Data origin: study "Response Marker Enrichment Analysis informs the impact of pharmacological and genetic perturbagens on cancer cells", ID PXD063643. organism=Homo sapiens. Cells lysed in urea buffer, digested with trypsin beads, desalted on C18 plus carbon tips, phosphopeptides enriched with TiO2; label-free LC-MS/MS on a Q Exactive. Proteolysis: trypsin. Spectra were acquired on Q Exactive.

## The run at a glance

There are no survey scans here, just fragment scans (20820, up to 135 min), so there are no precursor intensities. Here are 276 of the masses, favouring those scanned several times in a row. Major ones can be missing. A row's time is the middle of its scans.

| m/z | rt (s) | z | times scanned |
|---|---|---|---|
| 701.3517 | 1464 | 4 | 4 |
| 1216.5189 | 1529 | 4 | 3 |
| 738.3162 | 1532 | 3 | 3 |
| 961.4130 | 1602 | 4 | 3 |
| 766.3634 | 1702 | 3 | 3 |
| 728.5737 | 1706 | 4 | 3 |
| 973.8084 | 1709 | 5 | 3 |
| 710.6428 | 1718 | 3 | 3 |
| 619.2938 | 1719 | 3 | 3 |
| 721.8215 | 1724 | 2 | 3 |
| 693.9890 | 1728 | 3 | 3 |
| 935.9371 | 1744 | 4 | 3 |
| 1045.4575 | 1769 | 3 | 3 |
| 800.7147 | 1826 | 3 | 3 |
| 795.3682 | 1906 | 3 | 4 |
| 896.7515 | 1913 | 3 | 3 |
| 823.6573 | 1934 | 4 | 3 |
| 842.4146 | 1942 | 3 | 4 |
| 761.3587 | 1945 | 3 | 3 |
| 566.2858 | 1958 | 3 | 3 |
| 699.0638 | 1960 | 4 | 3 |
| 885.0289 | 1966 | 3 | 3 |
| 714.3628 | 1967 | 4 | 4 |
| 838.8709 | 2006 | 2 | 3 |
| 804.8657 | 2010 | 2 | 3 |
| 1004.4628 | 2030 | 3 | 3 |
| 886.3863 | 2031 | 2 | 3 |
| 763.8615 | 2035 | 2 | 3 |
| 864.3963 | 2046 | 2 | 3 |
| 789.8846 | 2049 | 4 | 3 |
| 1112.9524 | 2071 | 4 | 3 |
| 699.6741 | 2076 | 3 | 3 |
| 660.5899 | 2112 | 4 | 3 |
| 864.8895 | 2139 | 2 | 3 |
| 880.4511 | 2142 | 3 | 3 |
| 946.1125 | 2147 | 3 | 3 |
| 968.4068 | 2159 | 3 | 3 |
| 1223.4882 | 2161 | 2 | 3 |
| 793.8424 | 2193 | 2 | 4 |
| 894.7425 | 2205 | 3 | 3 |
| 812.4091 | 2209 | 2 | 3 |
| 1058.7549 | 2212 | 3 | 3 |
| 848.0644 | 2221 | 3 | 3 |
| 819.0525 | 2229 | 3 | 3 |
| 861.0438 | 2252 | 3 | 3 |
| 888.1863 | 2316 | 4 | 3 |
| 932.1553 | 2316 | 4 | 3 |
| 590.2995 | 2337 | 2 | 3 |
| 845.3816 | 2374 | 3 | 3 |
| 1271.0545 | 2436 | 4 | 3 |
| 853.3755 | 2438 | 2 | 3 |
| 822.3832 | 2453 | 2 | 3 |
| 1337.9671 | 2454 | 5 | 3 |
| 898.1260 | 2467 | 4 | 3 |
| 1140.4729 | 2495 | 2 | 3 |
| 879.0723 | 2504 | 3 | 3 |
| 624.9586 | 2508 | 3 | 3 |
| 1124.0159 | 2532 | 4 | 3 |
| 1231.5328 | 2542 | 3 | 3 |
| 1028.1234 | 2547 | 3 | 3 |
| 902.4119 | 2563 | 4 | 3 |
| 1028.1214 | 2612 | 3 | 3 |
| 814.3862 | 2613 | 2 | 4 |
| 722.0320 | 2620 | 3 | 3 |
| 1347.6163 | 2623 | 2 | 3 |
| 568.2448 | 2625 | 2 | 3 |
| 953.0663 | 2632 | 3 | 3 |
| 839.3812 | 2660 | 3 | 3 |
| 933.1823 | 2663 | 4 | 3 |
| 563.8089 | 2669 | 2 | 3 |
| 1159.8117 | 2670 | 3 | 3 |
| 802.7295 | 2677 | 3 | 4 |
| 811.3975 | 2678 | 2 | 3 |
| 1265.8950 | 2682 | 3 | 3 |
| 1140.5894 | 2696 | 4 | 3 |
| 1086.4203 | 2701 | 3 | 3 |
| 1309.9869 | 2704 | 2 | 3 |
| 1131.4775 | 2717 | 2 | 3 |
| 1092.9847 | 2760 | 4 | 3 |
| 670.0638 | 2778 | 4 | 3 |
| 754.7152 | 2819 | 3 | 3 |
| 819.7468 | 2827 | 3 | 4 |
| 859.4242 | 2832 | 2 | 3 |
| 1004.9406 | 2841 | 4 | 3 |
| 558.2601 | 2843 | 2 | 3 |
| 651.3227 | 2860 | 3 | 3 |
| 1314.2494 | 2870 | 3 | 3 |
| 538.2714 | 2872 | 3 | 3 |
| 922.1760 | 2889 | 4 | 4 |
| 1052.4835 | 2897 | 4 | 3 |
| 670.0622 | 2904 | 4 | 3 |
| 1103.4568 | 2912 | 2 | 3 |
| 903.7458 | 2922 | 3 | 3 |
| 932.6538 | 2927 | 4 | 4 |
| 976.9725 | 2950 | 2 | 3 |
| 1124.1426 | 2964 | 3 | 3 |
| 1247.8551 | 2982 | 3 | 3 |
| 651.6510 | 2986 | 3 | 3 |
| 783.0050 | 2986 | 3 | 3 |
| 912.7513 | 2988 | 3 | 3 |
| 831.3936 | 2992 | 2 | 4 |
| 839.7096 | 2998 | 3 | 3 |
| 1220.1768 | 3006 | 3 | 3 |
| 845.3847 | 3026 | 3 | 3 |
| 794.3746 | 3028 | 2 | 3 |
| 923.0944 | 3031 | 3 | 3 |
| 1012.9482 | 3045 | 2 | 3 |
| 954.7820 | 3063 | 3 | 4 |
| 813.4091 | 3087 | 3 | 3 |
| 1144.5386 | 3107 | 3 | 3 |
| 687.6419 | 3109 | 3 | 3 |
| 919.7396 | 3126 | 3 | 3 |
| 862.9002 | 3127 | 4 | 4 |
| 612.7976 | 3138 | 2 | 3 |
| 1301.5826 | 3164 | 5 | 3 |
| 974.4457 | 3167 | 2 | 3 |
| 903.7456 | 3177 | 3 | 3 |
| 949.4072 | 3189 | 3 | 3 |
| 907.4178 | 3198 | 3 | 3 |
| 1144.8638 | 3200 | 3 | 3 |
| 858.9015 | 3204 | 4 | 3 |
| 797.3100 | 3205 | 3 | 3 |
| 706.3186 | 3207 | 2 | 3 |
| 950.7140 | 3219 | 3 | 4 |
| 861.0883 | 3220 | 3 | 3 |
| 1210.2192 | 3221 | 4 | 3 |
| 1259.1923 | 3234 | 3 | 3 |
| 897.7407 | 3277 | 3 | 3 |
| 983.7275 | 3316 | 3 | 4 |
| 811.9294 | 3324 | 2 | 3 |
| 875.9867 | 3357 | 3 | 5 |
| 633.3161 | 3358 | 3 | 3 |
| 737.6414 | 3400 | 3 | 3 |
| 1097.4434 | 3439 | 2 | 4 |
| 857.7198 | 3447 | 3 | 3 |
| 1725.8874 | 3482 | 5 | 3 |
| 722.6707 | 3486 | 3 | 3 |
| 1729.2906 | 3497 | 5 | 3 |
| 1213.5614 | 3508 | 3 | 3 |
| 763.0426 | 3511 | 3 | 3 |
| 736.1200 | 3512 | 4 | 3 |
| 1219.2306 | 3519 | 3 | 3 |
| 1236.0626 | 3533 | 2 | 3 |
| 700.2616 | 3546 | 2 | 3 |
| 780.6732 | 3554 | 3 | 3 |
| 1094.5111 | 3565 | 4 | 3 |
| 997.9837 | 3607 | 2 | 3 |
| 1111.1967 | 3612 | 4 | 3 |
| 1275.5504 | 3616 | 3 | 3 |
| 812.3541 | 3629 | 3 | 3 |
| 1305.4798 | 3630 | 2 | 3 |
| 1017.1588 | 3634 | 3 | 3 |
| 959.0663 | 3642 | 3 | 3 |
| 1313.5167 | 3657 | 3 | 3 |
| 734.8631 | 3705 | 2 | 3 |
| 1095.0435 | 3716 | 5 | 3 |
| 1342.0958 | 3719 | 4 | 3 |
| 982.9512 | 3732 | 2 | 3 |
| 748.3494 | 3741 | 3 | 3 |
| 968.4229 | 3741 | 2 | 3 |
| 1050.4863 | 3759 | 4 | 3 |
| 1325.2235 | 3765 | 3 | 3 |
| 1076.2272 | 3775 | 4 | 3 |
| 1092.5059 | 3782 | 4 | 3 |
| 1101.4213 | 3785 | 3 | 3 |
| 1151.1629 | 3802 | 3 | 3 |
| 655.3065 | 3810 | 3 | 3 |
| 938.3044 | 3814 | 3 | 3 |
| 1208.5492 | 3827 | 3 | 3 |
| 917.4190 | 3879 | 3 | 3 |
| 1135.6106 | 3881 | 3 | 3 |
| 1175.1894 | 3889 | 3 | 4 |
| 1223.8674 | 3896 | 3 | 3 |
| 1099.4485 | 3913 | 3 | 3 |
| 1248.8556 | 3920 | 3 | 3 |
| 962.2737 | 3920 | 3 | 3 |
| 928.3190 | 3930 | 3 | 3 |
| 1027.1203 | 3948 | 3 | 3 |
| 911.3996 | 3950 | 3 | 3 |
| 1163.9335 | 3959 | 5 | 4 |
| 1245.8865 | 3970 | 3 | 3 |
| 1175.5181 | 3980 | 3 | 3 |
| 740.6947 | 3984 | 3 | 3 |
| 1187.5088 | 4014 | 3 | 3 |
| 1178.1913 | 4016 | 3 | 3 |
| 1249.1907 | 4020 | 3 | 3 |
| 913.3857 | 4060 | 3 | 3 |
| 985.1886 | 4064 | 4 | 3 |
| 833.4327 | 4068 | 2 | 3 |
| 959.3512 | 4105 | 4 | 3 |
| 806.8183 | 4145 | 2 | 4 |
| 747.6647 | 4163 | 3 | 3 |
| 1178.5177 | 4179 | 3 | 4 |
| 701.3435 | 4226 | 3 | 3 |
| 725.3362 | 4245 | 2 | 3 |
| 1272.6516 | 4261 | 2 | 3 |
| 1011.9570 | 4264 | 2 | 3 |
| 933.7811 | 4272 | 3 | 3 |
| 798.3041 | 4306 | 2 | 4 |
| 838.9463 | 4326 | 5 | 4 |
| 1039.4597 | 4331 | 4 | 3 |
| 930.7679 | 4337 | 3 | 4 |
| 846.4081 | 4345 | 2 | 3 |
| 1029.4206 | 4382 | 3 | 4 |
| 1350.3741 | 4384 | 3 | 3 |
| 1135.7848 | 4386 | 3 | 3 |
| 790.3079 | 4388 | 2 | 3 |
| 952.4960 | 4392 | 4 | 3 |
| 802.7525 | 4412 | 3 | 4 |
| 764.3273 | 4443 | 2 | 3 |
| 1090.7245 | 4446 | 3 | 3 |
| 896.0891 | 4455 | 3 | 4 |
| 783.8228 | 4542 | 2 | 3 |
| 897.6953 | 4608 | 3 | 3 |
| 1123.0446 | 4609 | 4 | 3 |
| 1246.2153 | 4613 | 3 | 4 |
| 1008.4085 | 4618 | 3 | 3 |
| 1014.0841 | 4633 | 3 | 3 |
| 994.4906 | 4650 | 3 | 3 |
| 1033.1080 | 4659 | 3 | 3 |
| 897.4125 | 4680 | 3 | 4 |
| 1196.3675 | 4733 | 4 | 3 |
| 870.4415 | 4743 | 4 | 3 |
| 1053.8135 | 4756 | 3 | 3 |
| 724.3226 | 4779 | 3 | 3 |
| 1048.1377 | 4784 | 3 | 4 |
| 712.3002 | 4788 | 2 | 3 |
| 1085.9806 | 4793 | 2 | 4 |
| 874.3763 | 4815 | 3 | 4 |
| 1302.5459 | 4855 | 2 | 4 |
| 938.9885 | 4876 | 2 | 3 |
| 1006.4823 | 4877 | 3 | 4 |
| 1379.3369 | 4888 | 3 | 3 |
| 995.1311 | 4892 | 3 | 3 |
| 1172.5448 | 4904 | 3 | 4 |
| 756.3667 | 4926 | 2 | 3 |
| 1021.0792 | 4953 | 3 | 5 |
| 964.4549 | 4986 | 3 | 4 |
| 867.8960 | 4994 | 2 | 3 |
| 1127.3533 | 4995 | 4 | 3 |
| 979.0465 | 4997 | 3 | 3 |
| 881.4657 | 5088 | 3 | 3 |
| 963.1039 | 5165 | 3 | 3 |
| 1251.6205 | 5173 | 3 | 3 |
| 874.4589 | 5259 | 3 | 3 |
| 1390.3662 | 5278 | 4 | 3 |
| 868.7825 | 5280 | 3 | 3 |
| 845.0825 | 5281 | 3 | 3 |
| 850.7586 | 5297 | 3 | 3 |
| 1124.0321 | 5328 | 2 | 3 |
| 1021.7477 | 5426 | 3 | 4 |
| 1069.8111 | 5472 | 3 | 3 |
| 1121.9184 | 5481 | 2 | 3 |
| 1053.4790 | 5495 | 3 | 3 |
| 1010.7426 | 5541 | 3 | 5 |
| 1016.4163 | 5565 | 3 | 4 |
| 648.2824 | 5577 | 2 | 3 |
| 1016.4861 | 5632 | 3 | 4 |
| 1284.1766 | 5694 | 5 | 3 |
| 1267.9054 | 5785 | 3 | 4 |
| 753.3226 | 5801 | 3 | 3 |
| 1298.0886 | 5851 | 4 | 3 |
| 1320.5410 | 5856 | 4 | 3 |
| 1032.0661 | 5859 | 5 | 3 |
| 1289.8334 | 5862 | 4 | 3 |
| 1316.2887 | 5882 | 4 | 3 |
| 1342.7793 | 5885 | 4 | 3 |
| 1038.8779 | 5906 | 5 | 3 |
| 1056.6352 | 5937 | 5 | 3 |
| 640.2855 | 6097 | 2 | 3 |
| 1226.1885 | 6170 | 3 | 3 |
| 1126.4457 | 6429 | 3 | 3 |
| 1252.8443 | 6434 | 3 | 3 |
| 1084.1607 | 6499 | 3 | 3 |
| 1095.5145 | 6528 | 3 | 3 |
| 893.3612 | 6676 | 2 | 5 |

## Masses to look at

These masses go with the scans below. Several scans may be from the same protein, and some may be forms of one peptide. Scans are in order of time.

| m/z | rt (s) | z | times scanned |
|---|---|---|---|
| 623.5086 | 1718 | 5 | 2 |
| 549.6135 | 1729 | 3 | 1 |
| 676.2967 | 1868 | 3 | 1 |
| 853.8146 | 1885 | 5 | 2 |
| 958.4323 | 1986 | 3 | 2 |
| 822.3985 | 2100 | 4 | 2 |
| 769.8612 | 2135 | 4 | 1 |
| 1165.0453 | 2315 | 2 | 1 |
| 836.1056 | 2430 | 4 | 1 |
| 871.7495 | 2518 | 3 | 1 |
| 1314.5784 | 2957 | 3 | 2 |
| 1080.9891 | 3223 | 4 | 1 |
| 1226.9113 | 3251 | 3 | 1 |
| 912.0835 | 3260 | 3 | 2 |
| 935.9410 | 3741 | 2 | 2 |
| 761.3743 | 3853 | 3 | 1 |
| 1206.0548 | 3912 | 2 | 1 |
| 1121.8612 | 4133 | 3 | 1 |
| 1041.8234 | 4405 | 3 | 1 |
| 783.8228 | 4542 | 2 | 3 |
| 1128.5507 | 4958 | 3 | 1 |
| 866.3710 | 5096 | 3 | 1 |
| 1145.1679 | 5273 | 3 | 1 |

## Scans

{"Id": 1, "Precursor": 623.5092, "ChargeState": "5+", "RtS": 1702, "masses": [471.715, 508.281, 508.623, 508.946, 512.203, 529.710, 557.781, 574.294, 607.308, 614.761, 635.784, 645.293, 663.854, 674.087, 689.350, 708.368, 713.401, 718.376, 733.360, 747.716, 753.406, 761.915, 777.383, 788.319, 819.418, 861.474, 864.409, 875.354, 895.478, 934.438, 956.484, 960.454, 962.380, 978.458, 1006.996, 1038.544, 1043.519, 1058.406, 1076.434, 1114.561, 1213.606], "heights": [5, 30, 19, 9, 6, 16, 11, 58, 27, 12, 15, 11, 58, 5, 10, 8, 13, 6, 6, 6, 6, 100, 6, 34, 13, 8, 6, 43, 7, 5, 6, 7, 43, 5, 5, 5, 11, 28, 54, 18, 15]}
Proposed sequence: STAQQELDGKPAS[Phospho]PTPVIVASHTANKEEK
Assignment confidence: 70%
Other contenders: STAQQELDGKPASPT[Phospho]PVIVASHTANKEEK (20%)
Source protein: Coatomer subunit beta' (COPB2, P35606)
Peak assignments for the leading candidate: {"y14+++": 508.28, "y10++": 557.78, "y11++": 607.31, "b6+": 645.29, "y12++": 663.85, "y13++": 713.40, "y6+": 718.38, "y21+++": 747.72, "y14-NH3++": 753.41, "y14++": 761.92, "y7+": 819.42, "y17-H3PO4++": 895.48, "y8+": 956.48, "y9+": 1043.52, "y10+": 1114.56, "y11+": 1213.61}

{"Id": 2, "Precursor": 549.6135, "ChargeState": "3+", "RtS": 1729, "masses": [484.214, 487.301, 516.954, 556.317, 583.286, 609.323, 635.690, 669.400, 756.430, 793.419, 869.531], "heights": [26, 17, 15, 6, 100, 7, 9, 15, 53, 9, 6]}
Proposed sequence: RPDDVPLSLS[Phospho]PSKR
Assignment confidence: 95%
Source protein: Leucine-rich repeat and WD repeat-containing protein 1 (LRWD1, Q9UFC0)
Peak assignments: {"b4+": 484.21, "y4+": 487.30, "precursor-H3PO4+++": 516.95, "y5-H3PO4+": 556.32, "b5+": 583.29, "y6-H3PO4+": 669.40, "y7-H3PO4+": 756.43, "b7+": 793.42, "y8-H3PO4+": 869.53}

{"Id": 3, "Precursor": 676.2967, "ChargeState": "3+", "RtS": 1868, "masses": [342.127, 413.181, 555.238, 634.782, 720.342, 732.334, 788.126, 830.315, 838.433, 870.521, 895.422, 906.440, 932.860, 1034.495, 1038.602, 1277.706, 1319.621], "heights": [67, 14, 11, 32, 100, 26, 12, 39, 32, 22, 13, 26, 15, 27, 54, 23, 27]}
Proposed sequence: SQRYS[Phospho]GAYGASVSDEELK
Assignment confidence: 30%
Other contenders: S[Phospho]QRYSGAYGASVSDEELK (25%)
Source protein: MICOS complex subunit MIC19 (CHCHD3, Q9NX63), if the peptide is right
Peak assignments for the leading candidate: {"y6+": 720.34, "b7-H3PO4+": 732.33, "b7+": 830.32, "b8-H3PO4+": 895.42, "y8+": 906.44, "y10+": 1034.50}

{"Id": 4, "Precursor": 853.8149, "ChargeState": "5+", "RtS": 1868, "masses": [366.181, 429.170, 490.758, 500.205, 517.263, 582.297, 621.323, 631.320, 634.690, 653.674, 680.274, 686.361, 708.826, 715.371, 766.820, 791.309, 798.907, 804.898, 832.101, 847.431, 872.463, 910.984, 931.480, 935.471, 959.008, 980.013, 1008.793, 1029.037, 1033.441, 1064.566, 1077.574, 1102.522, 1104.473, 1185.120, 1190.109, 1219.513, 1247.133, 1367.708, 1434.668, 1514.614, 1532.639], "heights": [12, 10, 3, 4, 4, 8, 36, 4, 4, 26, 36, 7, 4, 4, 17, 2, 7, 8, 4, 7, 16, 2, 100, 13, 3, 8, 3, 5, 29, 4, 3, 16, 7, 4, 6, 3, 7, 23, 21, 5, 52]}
Proposed sequence: VHEPPREDAAPTKPAPPAPPPPQNLQPESDAPQQPGSS[Phospho]PR
Assignment confidence: 70%
Other contenders: VHEPPREDAAPTKPAPPAPPPPQNLQPESDAPQQPGS[Phospho]SPR (20%)
Source protein: Nuclear receptor corepressor 2 (NCOR2, Q9Y618)
Peak assignments for the leading candidate: {"b3+": 366.18, "y6-H3PO4+": 582.30, "b18+++": 621.32, "internal PPPPQN": 631.32, "b19+++": 653.67, "y6+": 680.27, "y14++": 766.82, "y7-NH3+": 791.31, "b15++": 798.91, "b16++": 847.43, "b18++": 931.48, "y9-H3PO4+": 935.47, "b19++": 980.01, "y9+": 1033.44, "b10+": 1102.52, "y10+": 1104.47, "y11+": 1219.51, "y14-H3PO4+": 1434.67, "y14-H2O+": 1514.61, "y14+": 1532.64}

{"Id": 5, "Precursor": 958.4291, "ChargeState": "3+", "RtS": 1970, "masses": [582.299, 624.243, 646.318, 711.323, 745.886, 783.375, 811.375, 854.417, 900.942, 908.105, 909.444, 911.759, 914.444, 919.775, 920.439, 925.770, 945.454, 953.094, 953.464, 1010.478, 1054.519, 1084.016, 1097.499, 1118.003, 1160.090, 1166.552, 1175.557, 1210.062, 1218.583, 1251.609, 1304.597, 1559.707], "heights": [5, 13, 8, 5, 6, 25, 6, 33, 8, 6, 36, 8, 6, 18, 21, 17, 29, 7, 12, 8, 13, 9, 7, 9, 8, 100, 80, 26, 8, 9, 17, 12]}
Proposed sequence: RAPSTS[Phospho]PSFEGTQETYTVAHEENVR
Assignment confidence: 45%
Other contenders: RAPS[Phospho]TSPSFEGTQETYTVAHEENVR (10%); RAPSTSPSFEGTQET[Phospho]YTVAHEENVR (10%); RAPSTSPSFEGTQETY[Phospho]TVAHEENVR (10%)
Source protein: MAPK regulated corepressor interacting protein 2 (MCRIP2, Q9BUT9), if the peptide is right
Peak assignments for the leading candidate: {"b6-H3PO4+": 582.30, "y5+": 646.32, "y6+": 783.38, "y7+": 854.42, "precursor-H3PO4+++": 925.77, "y8+": 953.46, "y9+": 1054.52, "y19++": 1097.50}

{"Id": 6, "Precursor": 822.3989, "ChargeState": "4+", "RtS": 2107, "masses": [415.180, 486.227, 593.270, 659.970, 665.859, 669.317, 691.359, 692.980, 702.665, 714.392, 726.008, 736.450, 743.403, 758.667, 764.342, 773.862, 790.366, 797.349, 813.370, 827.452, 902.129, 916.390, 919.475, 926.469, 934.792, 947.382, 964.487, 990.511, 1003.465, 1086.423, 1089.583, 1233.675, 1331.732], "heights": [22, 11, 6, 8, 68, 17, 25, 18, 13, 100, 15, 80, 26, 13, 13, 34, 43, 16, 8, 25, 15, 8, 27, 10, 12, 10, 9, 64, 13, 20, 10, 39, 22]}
Proposed sequence: DLADAPAEELQEKGS[Phospho]PAGPPPSQGQPAARPPK
Assignment confidence: 60%
Source protein: Protein cramped-like (CRAMP1, Q96RY5), if the peptide is right
Peak assignments: {"b4+": 415.18, "b5+": 486.23, "y13++": 665.86, "y14++": 714.39, "y7+": 736.45, "y12+": 1233.68}

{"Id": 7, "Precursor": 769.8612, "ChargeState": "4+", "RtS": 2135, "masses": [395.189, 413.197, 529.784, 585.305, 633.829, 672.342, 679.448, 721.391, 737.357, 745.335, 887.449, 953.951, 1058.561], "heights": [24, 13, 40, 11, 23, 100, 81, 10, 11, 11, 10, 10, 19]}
Proposed sequence: ESLTEAEVATEKEGEDGDQPTT[Phospho]PPKPLK
Assignment confidence: 50%
Other contenders: ESLTEAEVATEKEGEDGDQPT[Phospho]TPPKPLK (10%)
Source protein: DNA ligase 1 (LIG1, P18858), if the peptide is right
Peak assignments for the leading candidate: {"b4-H2O+": 413.20, "y9++": 529.78, "y10-NH3++": 585.31, "y6+": 679.45, "y13++": 737.36, "y9+": 1058.56}

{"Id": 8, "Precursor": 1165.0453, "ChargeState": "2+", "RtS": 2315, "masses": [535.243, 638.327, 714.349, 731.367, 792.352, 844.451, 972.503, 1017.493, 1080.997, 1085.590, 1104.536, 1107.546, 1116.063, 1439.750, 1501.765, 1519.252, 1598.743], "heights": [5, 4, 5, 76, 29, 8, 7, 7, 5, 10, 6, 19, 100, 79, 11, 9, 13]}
Proposed sequence: VVNTDHGS[Phospho]PEQLQIPVTDSGR
Assignment confidence: 85%
Other contenders: VVNT[Phospho]DHGSPEQLQIPVTDSGR (5%)
Source protein: Splicing regulator SDE2 (SDE2, Q6IQ49)
Peak assignments for the leading candidate: {"y5+": 535.24, "y7-NH3+": 714.35, "y7+": 731.37, "b8-H3PO4+": 792.35, "y8+": 844.45, "y9+": 972.50, "y10+": 1085.59, "precursor-H3PO4++": 1116.06, "y13+": 1439.75, "b14+": 1598.74}

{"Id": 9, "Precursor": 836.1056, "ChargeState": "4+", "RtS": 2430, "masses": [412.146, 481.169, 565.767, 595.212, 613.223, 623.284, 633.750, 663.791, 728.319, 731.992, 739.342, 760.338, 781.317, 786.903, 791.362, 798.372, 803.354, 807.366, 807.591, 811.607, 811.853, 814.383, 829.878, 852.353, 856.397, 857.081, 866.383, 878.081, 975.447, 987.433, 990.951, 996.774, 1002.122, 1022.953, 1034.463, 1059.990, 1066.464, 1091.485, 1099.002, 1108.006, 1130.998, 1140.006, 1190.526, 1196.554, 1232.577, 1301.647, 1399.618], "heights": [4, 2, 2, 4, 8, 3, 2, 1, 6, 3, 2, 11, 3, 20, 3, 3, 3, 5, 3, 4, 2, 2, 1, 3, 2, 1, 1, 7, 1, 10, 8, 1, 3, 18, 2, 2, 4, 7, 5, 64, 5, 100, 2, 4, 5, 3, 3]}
Proposed sequence: [Acetyl]-S[Phospho]QGDSNPAAIPHAAEDIQGDDRWM[Oxidation]SQHNR
Assignment confidence: 75%
Other contenders: [Acetyl]-SQGDS[Phospho]NPAAIPHAAEDIQGDDRWM[Oxidation]SQHNR (15%)
Source protein: Platelet-activating factor acetylhydrolase IB subunit alpha2 (PAFAH1B2, P68402)
Peak assignments for the leading candidate: {"b4-H3PO4+": 412.15, "y8++": 565.77, "b6-H3PO4+": 613.22, "y9++": 623.28, "y19+++": 760.34, "b8-H3PO4+": 781.32, "precursor-H3PO4++++": 811.61, "precursor-H3PO4++++ iso1": 811.85, "y13++": 829.88, "b9-H3PO4+": 852.35, "y16++": 987.43, "y17-CH4SO++": 990.95, "y27+++": 1002.12, "y17++": 1022.95, "y18++": 1091.49, "y19-CH4SO++": 1108.01, "y19-H2O++": 1131.00, "y19++": 1140.01, "y20++": 1196.55}

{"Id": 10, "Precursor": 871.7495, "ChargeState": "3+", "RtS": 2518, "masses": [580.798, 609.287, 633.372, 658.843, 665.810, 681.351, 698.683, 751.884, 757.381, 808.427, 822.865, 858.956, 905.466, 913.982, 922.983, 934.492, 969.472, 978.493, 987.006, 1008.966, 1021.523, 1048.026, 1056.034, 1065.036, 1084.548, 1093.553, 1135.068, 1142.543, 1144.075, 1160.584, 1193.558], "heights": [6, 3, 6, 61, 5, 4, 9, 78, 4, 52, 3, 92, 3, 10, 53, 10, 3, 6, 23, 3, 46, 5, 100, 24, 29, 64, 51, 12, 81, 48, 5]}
Proposed sequence: EVTGSS[Phospho]QQTLWRPEGTQSTATLR
Assignment confidence: 90%
Other contenders: EVTGS[Phospho]SQQTLWRPEGTQSTATLR (10%)
Source protein: Transmembrane channel-like protein 6 (TMC6, Q7Z403)
Peak assignments for the leading candidate: {"y11++": 580.80, "y12++": 658.84, "y13++": 751.88, "y14++": 808.43, "y15++": 858.96, "y16-H2O++": 913.98, "y16++": 922.98, "y9+": 934.49, "y17-NH3++": 978.49, "y17++": 987.01, "y18-H3PO4++": 1021.52, "y19-H3PO4++": 1065.04, "y20-H3PO4++": 1093.55, "y20++": 1142.54, "y21-H3PO4++": 1144.08, "y11+": 1160.58}

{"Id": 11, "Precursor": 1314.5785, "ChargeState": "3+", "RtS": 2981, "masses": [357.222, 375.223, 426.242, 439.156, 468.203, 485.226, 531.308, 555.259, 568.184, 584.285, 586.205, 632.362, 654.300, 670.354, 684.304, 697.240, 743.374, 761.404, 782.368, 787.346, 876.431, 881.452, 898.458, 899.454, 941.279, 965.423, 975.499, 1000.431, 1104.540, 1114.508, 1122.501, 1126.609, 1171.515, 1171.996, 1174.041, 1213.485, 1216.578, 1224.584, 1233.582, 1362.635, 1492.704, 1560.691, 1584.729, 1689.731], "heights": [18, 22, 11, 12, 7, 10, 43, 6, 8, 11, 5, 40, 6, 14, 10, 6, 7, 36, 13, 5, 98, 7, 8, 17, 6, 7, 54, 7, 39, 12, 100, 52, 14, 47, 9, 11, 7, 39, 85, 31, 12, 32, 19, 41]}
Proposed sequence: no reliable match

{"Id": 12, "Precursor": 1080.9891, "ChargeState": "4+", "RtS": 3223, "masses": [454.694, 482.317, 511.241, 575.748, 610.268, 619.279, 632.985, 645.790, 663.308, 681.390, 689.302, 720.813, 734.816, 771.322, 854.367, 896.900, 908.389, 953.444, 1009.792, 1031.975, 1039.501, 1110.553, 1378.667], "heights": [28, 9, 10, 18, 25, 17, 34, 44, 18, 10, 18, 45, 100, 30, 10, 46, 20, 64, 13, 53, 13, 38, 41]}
Proposed sequence: DREGPTDHLESAC[Carbamidomethyl]PLNLPLQNNHTAADM[Oxidation]YLS[Phospho]PVRS[Phospho]PK with an M+1 precursor
Assignment confidence: 35%
Other contenders: DREGPTDHLESAC[Carbamidomethyl]PLNLPLQNNHT[Phospho]AADM[Oxidation]YLSPVRS[Phospho]PK with an M+1 precursor (10%); DREGPTDHLESAC[Carbamidomethyl]PLNLPLQNNHT[Phospho]AADM[Oxidation]YLS[Phospho]PVRSPK with an M+1 precursor (5%); DREGPTDHLESAC[Carbamidomethyl]PLNLPLQNNHTAADM[Oxidation]Y[Phospho]LSPVRS[Phospho]PK with an M+1 precursor (5%)
Source protein: Retinoblastoma-associated protein (RB1, P06400), if the peptide is right
Peak assignments for the leading candidate: {"b8++": 454.69, "b9++": 511.24, "b11-H2O++": 610.27, "b11++": 619.28, "b12-H2O++": 645.79, "b13++": 734.82, "b7+": 771.32, "b16++": 896.90, "b8+": 908.39, "b17++": 953.44}

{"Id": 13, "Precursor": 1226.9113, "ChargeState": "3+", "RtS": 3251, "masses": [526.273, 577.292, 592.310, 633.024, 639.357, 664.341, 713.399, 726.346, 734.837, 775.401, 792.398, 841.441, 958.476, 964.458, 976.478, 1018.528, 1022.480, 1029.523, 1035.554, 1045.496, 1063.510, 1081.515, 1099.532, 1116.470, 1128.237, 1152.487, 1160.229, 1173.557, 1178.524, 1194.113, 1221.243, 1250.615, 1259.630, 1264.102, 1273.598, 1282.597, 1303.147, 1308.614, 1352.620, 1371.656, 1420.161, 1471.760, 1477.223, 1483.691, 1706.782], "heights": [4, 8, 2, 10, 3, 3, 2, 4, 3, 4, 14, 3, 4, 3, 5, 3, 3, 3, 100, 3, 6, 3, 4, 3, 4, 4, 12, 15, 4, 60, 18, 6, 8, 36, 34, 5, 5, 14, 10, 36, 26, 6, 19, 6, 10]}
Proposed sequence: EAPSPLMIHSPQMSQFQSLTHQS[Phospho]PPQQNVQPK with an M+1 precursor
Assignment confidence: 50%
Other contenders: EAPSPLMIHSPQMSQ[Deamidated]FQS[Phospho]LTHQSPPQQNVQPK (15%); EAPSPLMIHSPQ[Deamidated]MSQFQS[Phospho]LTHQSPPQQNVQPK (5%); EAPSPLMIHSPQMSQFQSLT[Phospho]HQSPPQQNVQPK with an M+1 precursor (5%)
Source protein: Bromodomain-containing protein 4 (BRD4, O60885), if the peptide is right
Peak assignments for the leading candidate: {"b6-H2O+": 577.29, "internal PPQQNV": 664.34, "y6+": 713.40, "b7+": 726.35, "y7+": 841.44, "b9-H2O+": 958.48, "b9+": 976.48, "y9-NH3+": 1018.53, "y17++": 1022.48, "y9+": 1035.55, "b10-H2O+": 1045.50, "b10+": 1063.51, "y24++": 1420.16}

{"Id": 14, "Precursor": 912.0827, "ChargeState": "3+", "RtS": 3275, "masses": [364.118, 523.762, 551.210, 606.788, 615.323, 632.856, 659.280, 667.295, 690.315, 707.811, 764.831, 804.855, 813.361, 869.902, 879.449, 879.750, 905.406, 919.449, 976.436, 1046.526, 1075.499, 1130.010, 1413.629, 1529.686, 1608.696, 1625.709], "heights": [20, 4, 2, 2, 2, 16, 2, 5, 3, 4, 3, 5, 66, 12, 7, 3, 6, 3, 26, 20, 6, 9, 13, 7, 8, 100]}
Proposed sequence: GKDSYETSQLDDQSAETHSHKQSR
Assignment confidence: 60%
Source protein: Osteopontin (SPP1, P10451), if the peptide is right
Peak assignments: {"y14-NH3++": 804.86, "b15++": 813.36, "y15++": 869.90, "y7+": 879.45, "b15-NH3+": 1608.70, "b15+": 1625.71}

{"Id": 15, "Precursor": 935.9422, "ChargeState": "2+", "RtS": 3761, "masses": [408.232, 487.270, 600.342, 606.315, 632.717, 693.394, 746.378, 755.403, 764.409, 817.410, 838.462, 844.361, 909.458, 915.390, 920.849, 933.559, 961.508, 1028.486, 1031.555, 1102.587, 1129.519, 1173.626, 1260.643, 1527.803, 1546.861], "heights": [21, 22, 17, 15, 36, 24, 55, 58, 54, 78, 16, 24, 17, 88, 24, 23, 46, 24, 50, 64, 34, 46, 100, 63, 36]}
Proposed sequence: NMPGLSAATLASLGGTSS[Phospho]R
Assignment confidence: 30%
Other contenders: NMPGLSAATLASLGGTS[Phospho]SR (30%); NMPGLSAATLASLGGT[Phospho]SSR (20%); NMPGLSAATLAS[Phospho]LGGTSSR (5%)
Source protein: Leucine-rich repeat flightless-interacting protein 1 (LRRFIP1, Q32MZ4)
Peak assignments for the leading candidate: {"y8-H3PO4+": 746.38, "y17-H3PO4++": 764.41, "y9-H3PO4+": 817.41, "y8+": 844.36, "y9+": 915.39, "y10+": 1028.49, "y11-H3PO4+": 1031.56, "y12-H3PO4+": 1102.59, "y11+": 1129.52, "y13-H3PO4+": 1173.63, "y14-H3PO4+": 1260.64, "y17-H3PO4+": 1527.80}

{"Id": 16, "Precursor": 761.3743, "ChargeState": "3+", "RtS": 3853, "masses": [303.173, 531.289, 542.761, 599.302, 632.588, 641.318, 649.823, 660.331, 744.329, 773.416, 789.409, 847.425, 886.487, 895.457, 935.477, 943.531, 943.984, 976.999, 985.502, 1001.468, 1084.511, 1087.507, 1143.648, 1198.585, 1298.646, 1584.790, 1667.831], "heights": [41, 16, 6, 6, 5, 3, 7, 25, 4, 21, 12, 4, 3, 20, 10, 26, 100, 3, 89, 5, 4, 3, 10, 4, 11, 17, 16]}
Proposed sequence: TIT[Phospho]PPDRYDSLGLLELDQR
Assignment confidence: 98%
Source protein: RAC-beta serine/threonine-protein kinase (AKT2, P31751)
Peak assignments: {"y2+": 303.17, "y4+": 531.29, "b12-H3PO4++": 649.82, "y5+": 660.33, "internal PPDRYD": 744.33, "y6+": 773.42, "y13++": 789.41, "y7+": 886.49, "y15++": 895.46, "y16-NH3++": 935.48, "y8+": 943.53, "y16++": 943.98, "y17-H3PO4++": 985.50, "y10+": 1143.65, "b12-H3PO4+": 1298.65}

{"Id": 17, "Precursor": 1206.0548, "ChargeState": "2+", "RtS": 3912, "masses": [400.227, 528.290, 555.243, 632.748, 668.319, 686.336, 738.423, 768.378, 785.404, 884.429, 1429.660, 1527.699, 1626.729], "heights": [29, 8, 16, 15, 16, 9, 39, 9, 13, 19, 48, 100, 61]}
Proposed sequence: ENLTDLVVDTDTLGES[Phospho]TQPQR
Assignment confidence: 55%
Other contenders: ENLTDLVVDTDTLGEST[Phospho]QPQR (35%)
Source protein: Mediator of DNA damage checkpoint protein 1 (MDC1, Q14676)
Peak assignments for the leading candidate: {"y3+": 400.23, "y4+": 528.29, "b5-H2O+": 555.24, "b6-H2O+": 668.32, "b6+": 686.34, "b7-NH3+": 768.38, "b7+": 785.40, "y8-H3PO4+": 884.43, "y13-H3PO4+": 1429.66}

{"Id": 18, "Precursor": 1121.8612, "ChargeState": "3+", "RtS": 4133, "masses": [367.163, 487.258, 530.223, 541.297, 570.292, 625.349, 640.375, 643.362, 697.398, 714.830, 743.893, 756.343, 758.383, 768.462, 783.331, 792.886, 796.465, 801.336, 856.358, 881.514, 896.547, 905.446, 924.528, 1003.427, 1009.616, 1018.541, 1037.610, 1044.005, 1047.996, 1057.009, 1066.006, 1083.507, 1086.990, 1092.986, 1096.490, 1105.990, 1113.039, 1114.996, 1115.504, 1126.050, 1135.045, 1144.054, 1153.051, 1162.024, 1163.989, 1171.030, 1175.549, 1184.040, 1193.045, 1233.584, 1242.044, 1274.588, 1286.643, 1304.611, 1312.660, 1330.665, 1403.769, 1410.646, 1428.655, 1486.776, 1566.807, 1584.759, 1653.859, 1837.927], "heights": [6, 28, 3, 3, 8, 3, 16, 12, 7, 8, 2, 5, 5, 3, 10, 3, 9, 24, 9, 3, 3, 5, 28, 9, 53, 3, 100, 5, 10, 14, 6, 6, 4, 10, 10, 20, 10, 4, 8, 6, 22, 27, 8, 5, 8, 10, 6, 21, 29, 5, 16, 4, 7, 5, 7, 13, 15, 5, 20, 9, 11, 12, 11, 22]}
Proposed sequence: RVVLGDGVQLPPGDYSTT[Phospho]PGGTLFSTT[Phospho]PGGTR
Assignment confidence: 80%
Other contenders: RVVLGDGVQLPPGDYSTT[Phospho]PGGTLFS[Phospho]TTPGGTR (5%)
Source protein: Eukaryotic translation initiation factor 4E-binding protein 1 (EIF4EBP1, Q13541)
Peak assignments for the leading candidate: {"internal PPGD": 367.16, "y5+": 487.26, "internal PPGDY": 530.22, "y6-H3PO4+": 570.29, "b6+": 640.38, "b7+": 697.40, "y14++": 714.83, "y15-H3PO4++": 756.34, "y8-H3PO4+": 758.38, "b8+": 796.47, "y8+": 856.36, "y9-H3PO4+": 905.45, "b9+": 924.53, "y9+": 1003.43, "a10+": 1009.62, "y10-H3PO4+": 1018.54, "b10+": 1037.61, "y22-H3PO4++": 1115.00, "y22-H3PO4++ iso1": 1115.50, "y22++": 1163.99, "y12+": 1274.59, "y14-H3PO4+": 1330.67, "b14+": 1403.77, "y14-H2O+": 1410.65, "y14+": 1428.66, "b15+": 1566.81, "b16+": 1653.86, "b18-H3PO4+": 1837.93}

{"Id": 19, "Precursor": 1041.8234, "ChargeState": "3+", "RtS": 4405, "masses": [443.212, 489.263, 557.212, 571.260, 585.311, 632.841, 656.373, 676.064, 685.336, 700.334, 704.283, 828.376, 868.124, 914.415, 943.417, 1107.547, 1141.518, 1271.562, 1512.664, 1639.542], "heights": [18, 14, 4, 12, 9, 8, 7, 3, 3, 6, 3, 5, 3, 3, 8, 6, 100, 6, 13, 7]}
Proposed sequence: DVLDIEQFS[Phospho]TVKGVELEPTDQDFYQK
Assignment confidence: 55%
Other contenders: DVLDIEQFST[Phospho]VKGVELEPTDQDFYQK (35%)
Source protein: Isoform GRK6B of G protein-coupled receptor kinase 6 (GRK6, P43250-2) (or a close relative)
Peak assignments for the leading candidate: {"b4+": 443.21, "y9++": 571.26, "y4+": 585.31, "b6+": 685.34, "y5+": 700.33, "internal PTDQDF": 704.28, "y6+": 828.38, "y7+": 943.42, "y9+": 1141.52, "y12+": 1512.66}

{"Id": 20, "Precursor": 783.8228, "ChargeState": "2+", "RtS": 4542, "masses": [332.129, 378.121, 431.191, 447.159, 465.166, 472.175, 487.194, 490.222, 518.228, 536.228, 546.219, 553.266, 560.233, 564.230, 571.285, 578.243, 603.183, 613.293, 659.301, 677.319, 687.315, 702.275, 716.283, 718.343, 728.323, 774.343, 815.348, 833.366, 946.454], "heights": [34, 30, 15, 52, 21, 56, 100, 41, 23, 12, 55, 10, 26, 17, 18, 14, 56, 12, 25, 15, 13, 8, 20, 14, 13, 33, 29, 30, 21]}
Proposed sequence: IDFDSVSSIMAS[Phospho]SQ
Assignment confidence: 40%
Other contenders: IDFDSVSSIMASS[Phospho]Q (30%); IDFDSVSS[Phospho]IMASSQ (10%); IDFDSVS[Phospho]SIMASSQ (5%)
Source protein: Eukaryotic translation initiation factor 3 subunit K (EIF3K, Q9UBQ5)
Peak assignments for the leading candidate: {"b5-H2O+": 560.23, "b5+": 578.24, "y5+": 603.18, "b6-H2O+": 659.30, "b6+": 677.32, "y6+": 716.28, "b8-H2O+": 833.37, "b9-H2O+": 946.45}

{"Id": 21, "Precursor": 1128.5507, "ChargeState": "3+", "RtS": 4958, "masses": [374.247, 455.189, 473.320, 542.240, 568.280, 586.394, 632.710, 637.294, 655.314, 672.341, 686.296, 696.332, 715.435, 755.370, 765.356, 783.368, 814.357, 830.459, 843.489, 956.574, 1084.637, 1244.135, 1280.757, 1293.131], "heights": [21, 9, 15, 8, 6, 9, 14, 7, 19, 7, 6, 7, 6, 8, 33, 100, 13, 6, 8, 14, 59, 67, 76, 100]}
Proposed sequence: SPPM[Oxidation]ELQPPVS[Phospho]PQQSEC[Carbamidomethyl]NPVGALQELVVQK with an M+1 precursor
Assignment confidence: 30%
Other contenders: S[Phospho]PPM[Oxidation]ELQPPVSPQQSEC[Carbamidomethyl]NPVGALQELVVQK with an M+1 precursor (20%); SPPM[Oxidation]ELQPPVSPQQS[Phospho]EC[Carbamidomethyl]NPVGALQELVVQK with an M+1 precursor (5%)
Source protein: RISC-loading complex subunit TARBP2 (TARBP2, Q15633), if the peptide is right
Peak assignments for the leading candidate: {"y3+": 374.25, "y5+": 586.39, "internal PPVS[Phospho]PQ": 686.30, "y6+": 715.44, "y7+": 843.49, "y8+": 956.57, "y10+": 1084.64, "y12+": 1280.76}

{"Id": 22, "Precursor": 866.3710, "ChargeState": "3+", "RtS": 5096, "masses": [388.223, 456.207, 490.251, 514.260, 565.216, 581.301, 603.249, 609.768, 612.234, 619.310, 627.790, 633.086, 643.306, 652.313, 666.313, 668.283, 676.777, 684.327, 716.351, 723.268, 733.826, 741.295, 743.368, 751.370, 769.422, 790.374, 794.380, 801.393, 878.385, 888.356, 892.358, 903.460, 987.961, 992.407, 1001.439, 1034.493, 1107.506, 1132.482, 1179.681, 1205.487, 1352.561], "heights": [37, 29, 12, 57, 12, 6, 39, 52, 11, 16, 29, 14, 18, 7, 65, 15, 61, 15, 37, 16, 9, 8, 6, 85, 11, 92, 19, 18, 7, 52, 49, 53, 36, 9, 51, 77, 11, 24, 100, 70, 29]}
Proposed sequence: SGS[Phospho]PRPTEPTDFLMLFEGS[Phospho]PSGK
Assignment confidence: 75%
Other contenders: S[Phospho]GSPRPTEPTDFLMLFEGS[Phospho]PSGK (5%); SGSPRPT[Phospho]EPTDFLMLFEGS[Phospho]PSGK (5%)
Source protein: Centrosomal protein of 131 kDa (CEP131, Q9UPN4)
Peak assignments for the leading candidate: {"y4+": 388.22, "y6-H3PO4+": 514.26, "b5+": 565.22, "b11++": 603.25, "y6+": 612.23, "b12-H3PO4++": 627.79, "y7-H3PO4+": 643.31, "b12++": 676.78, "y7-H2O+": 723.27, "y7+": 741.30, "y8-H3PO4+": 790.37, "b8-H3PO4+": 794.38, "y8+": 888.36, "b8+": 892.36, "y9-H3PO4+": 903.46, "y9+": 1001.44, "y10-H3PO4+": 1034.49, "b11-H3PO4+": 1107.51, "y10+": 1132.48, "b11+": 1205.49, "b12+": 1352.56}

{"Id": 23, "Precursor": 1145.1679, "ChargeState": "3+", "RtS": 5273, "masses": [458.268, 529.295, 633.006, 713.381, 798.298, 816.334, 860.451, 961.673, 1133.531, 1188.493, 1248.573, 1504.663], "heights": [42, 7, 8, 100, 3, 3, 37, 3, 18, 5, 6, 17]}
Proposed sequence: IGFPETTEEELEEIAS[Phospho]ENSDC[Carbamidomethyl]IFPSAPDVK
Assignment confidence: 30%
Other contenders: IGFPETTEEELEEIASENS[Phospho]DC[Carbamidomethyl]IFPSAPDVK (30%)
Source protein: Serine-threonine kinase receptor-associated protein (STRAP, Q9Y3F4), if the peptide is right
Peak assignments for the leading candidate: {"y5+": 529.30, "y7+": 713.38, "y8+": 860.45, "y11+": 1248.57, "b13+": 1504.66}

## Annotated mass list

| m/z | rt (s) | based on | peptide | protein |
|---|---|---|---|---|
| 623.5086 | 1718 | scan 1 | STAQQELDGKPAS[Phospho]PTPVIVASHTANKEEK (site uncertain) | COPB2 |
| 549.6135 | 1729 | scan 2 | RPDDVPLSLS[Phospho]PSKR | LRWD1 |
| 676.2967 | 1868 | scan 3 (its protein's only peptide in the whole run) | SQRYS[Phospho]GAYGASVSDEELK (only a guess) | CHCHD3, if the peptide is right (rests on one peptide) |
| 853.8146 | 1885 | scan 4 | VHEPPREDAAPTKPAPPAPPPPQNLQPESDAPQQPGSS[Phospho]PR (site uncertain) | NCOR2 |
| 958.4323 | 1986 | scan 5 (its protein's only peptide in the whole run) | RAPSTS[Phospho]PSFEGTQETYTVAHEENVR (only a guess) | MCRIP2, if the peptide is right (rests on one peptide) |
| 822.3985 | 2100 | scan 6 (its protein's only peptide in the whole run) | DLADAPAEELQEKGS[Phospho]PAGPPPSQGQPAARPPK (uncertain) | CRAMP1, if the peptide is right (rests on one peptide) |
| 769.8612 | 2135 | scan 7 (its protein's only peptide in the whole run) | ESLTEAEVATEKEGEDGDQPTT[Phospho]PPKPLK (uncertain) | LIG1, if the peptide is right (rests on one peptide) |
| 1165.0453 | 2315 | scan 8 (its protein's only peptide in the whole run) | VVNTDHGS[Phospho]PEQLQIPVTDSGR (site uncertain) | SDE2 (rests on one peptide) |
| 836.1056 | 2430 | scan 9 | [Acetyl]-S[Phospho]QGDSNPAAIPHAAEDIQGDDRWM[Oxidation]SQHNR (site uncertain) | PAFAH1B2 |
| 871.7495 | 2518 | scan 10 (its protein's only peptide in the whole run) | EVTGSS[Phospho]QQTLWRPEGTQSTATLR (site uncertain) | TMC6 (rests on one peptide) |
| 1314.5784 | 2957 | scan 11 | unknown | - |
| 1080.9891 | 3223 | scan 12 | DREGPTDHLESAC[Carbamidomethyl]PLNLPLQNNHTAADM[Oxidation]YLS[Phospho]PVRS[Phospho]PK with an M+1 precursor (only a guess) | RB1, if the peptide is right |
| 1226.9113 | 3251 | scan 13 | EAPSPLMIHSPQMSQFQSLTHQS[Phospho]PPQQNVQPK with an M+1 precursor (uncertain) | BRD4, if the peptide is right |
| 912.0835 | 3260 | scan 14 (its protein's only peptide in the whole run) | GKDSYETSQLDDQSAETHSHKQSR (uncertain) | SPP1, if the peptide is right (rests on one peptide) |
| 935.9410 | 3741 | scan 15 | NMPGLSAATLASLGGTSS[Phospho]R (site uncertain) | LRRFIP1 |
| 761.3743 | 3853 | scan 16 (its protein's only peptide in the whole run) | TIT[Phospho]PPDRYDSLGLLELDQR | AKT2 (rests on one peptide) |
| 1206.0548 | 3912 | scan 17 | ENLTDLVVDTDTLGES[Phospho]TQPQR (site uncertain) | MDC1 |
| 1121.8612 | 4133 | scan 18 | RVVLGDGVQLPPGDYSTT[Phospho]PGGTLFSTT[Phospho]PGGTR (site uncertain) | EIF4EBP1 |
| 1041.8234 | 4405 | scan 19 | DVLDIEQFS[Phospho]TVKGVELEPTDQDFYQK (site uncertain) | GRK6 (or a close relative) |
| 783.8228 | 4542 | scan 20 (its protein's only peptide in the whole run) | IDFDSVSSIMAS[Phospho]SQ (site uncertain) | EIF3K (rests on one peptide) |
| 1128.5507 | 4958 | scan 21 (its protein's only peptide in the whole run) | SPPM[Oxidation]ELQPPVS[Phospho]PQQSEC[Carbamidomethyl]NPVGALQELVVQK with an M+1 precursor (only a guess) | TARBP2, if the peptide is right (rests on one peptide) |
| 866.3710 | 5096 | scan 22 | SGS[Phospho]PRPTEPTDFLMLFEGS[Phospho]PSGK (site uncertain) | CEP131 |
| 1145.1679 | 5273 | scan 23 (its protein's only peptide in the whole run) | IGFPETTEEELEEIAS[Phospho]ENSDC[Carbamidomethyl]IFPSAPDVK (only a guess) | STRAP, if the peptide is right (rests on one peptide) |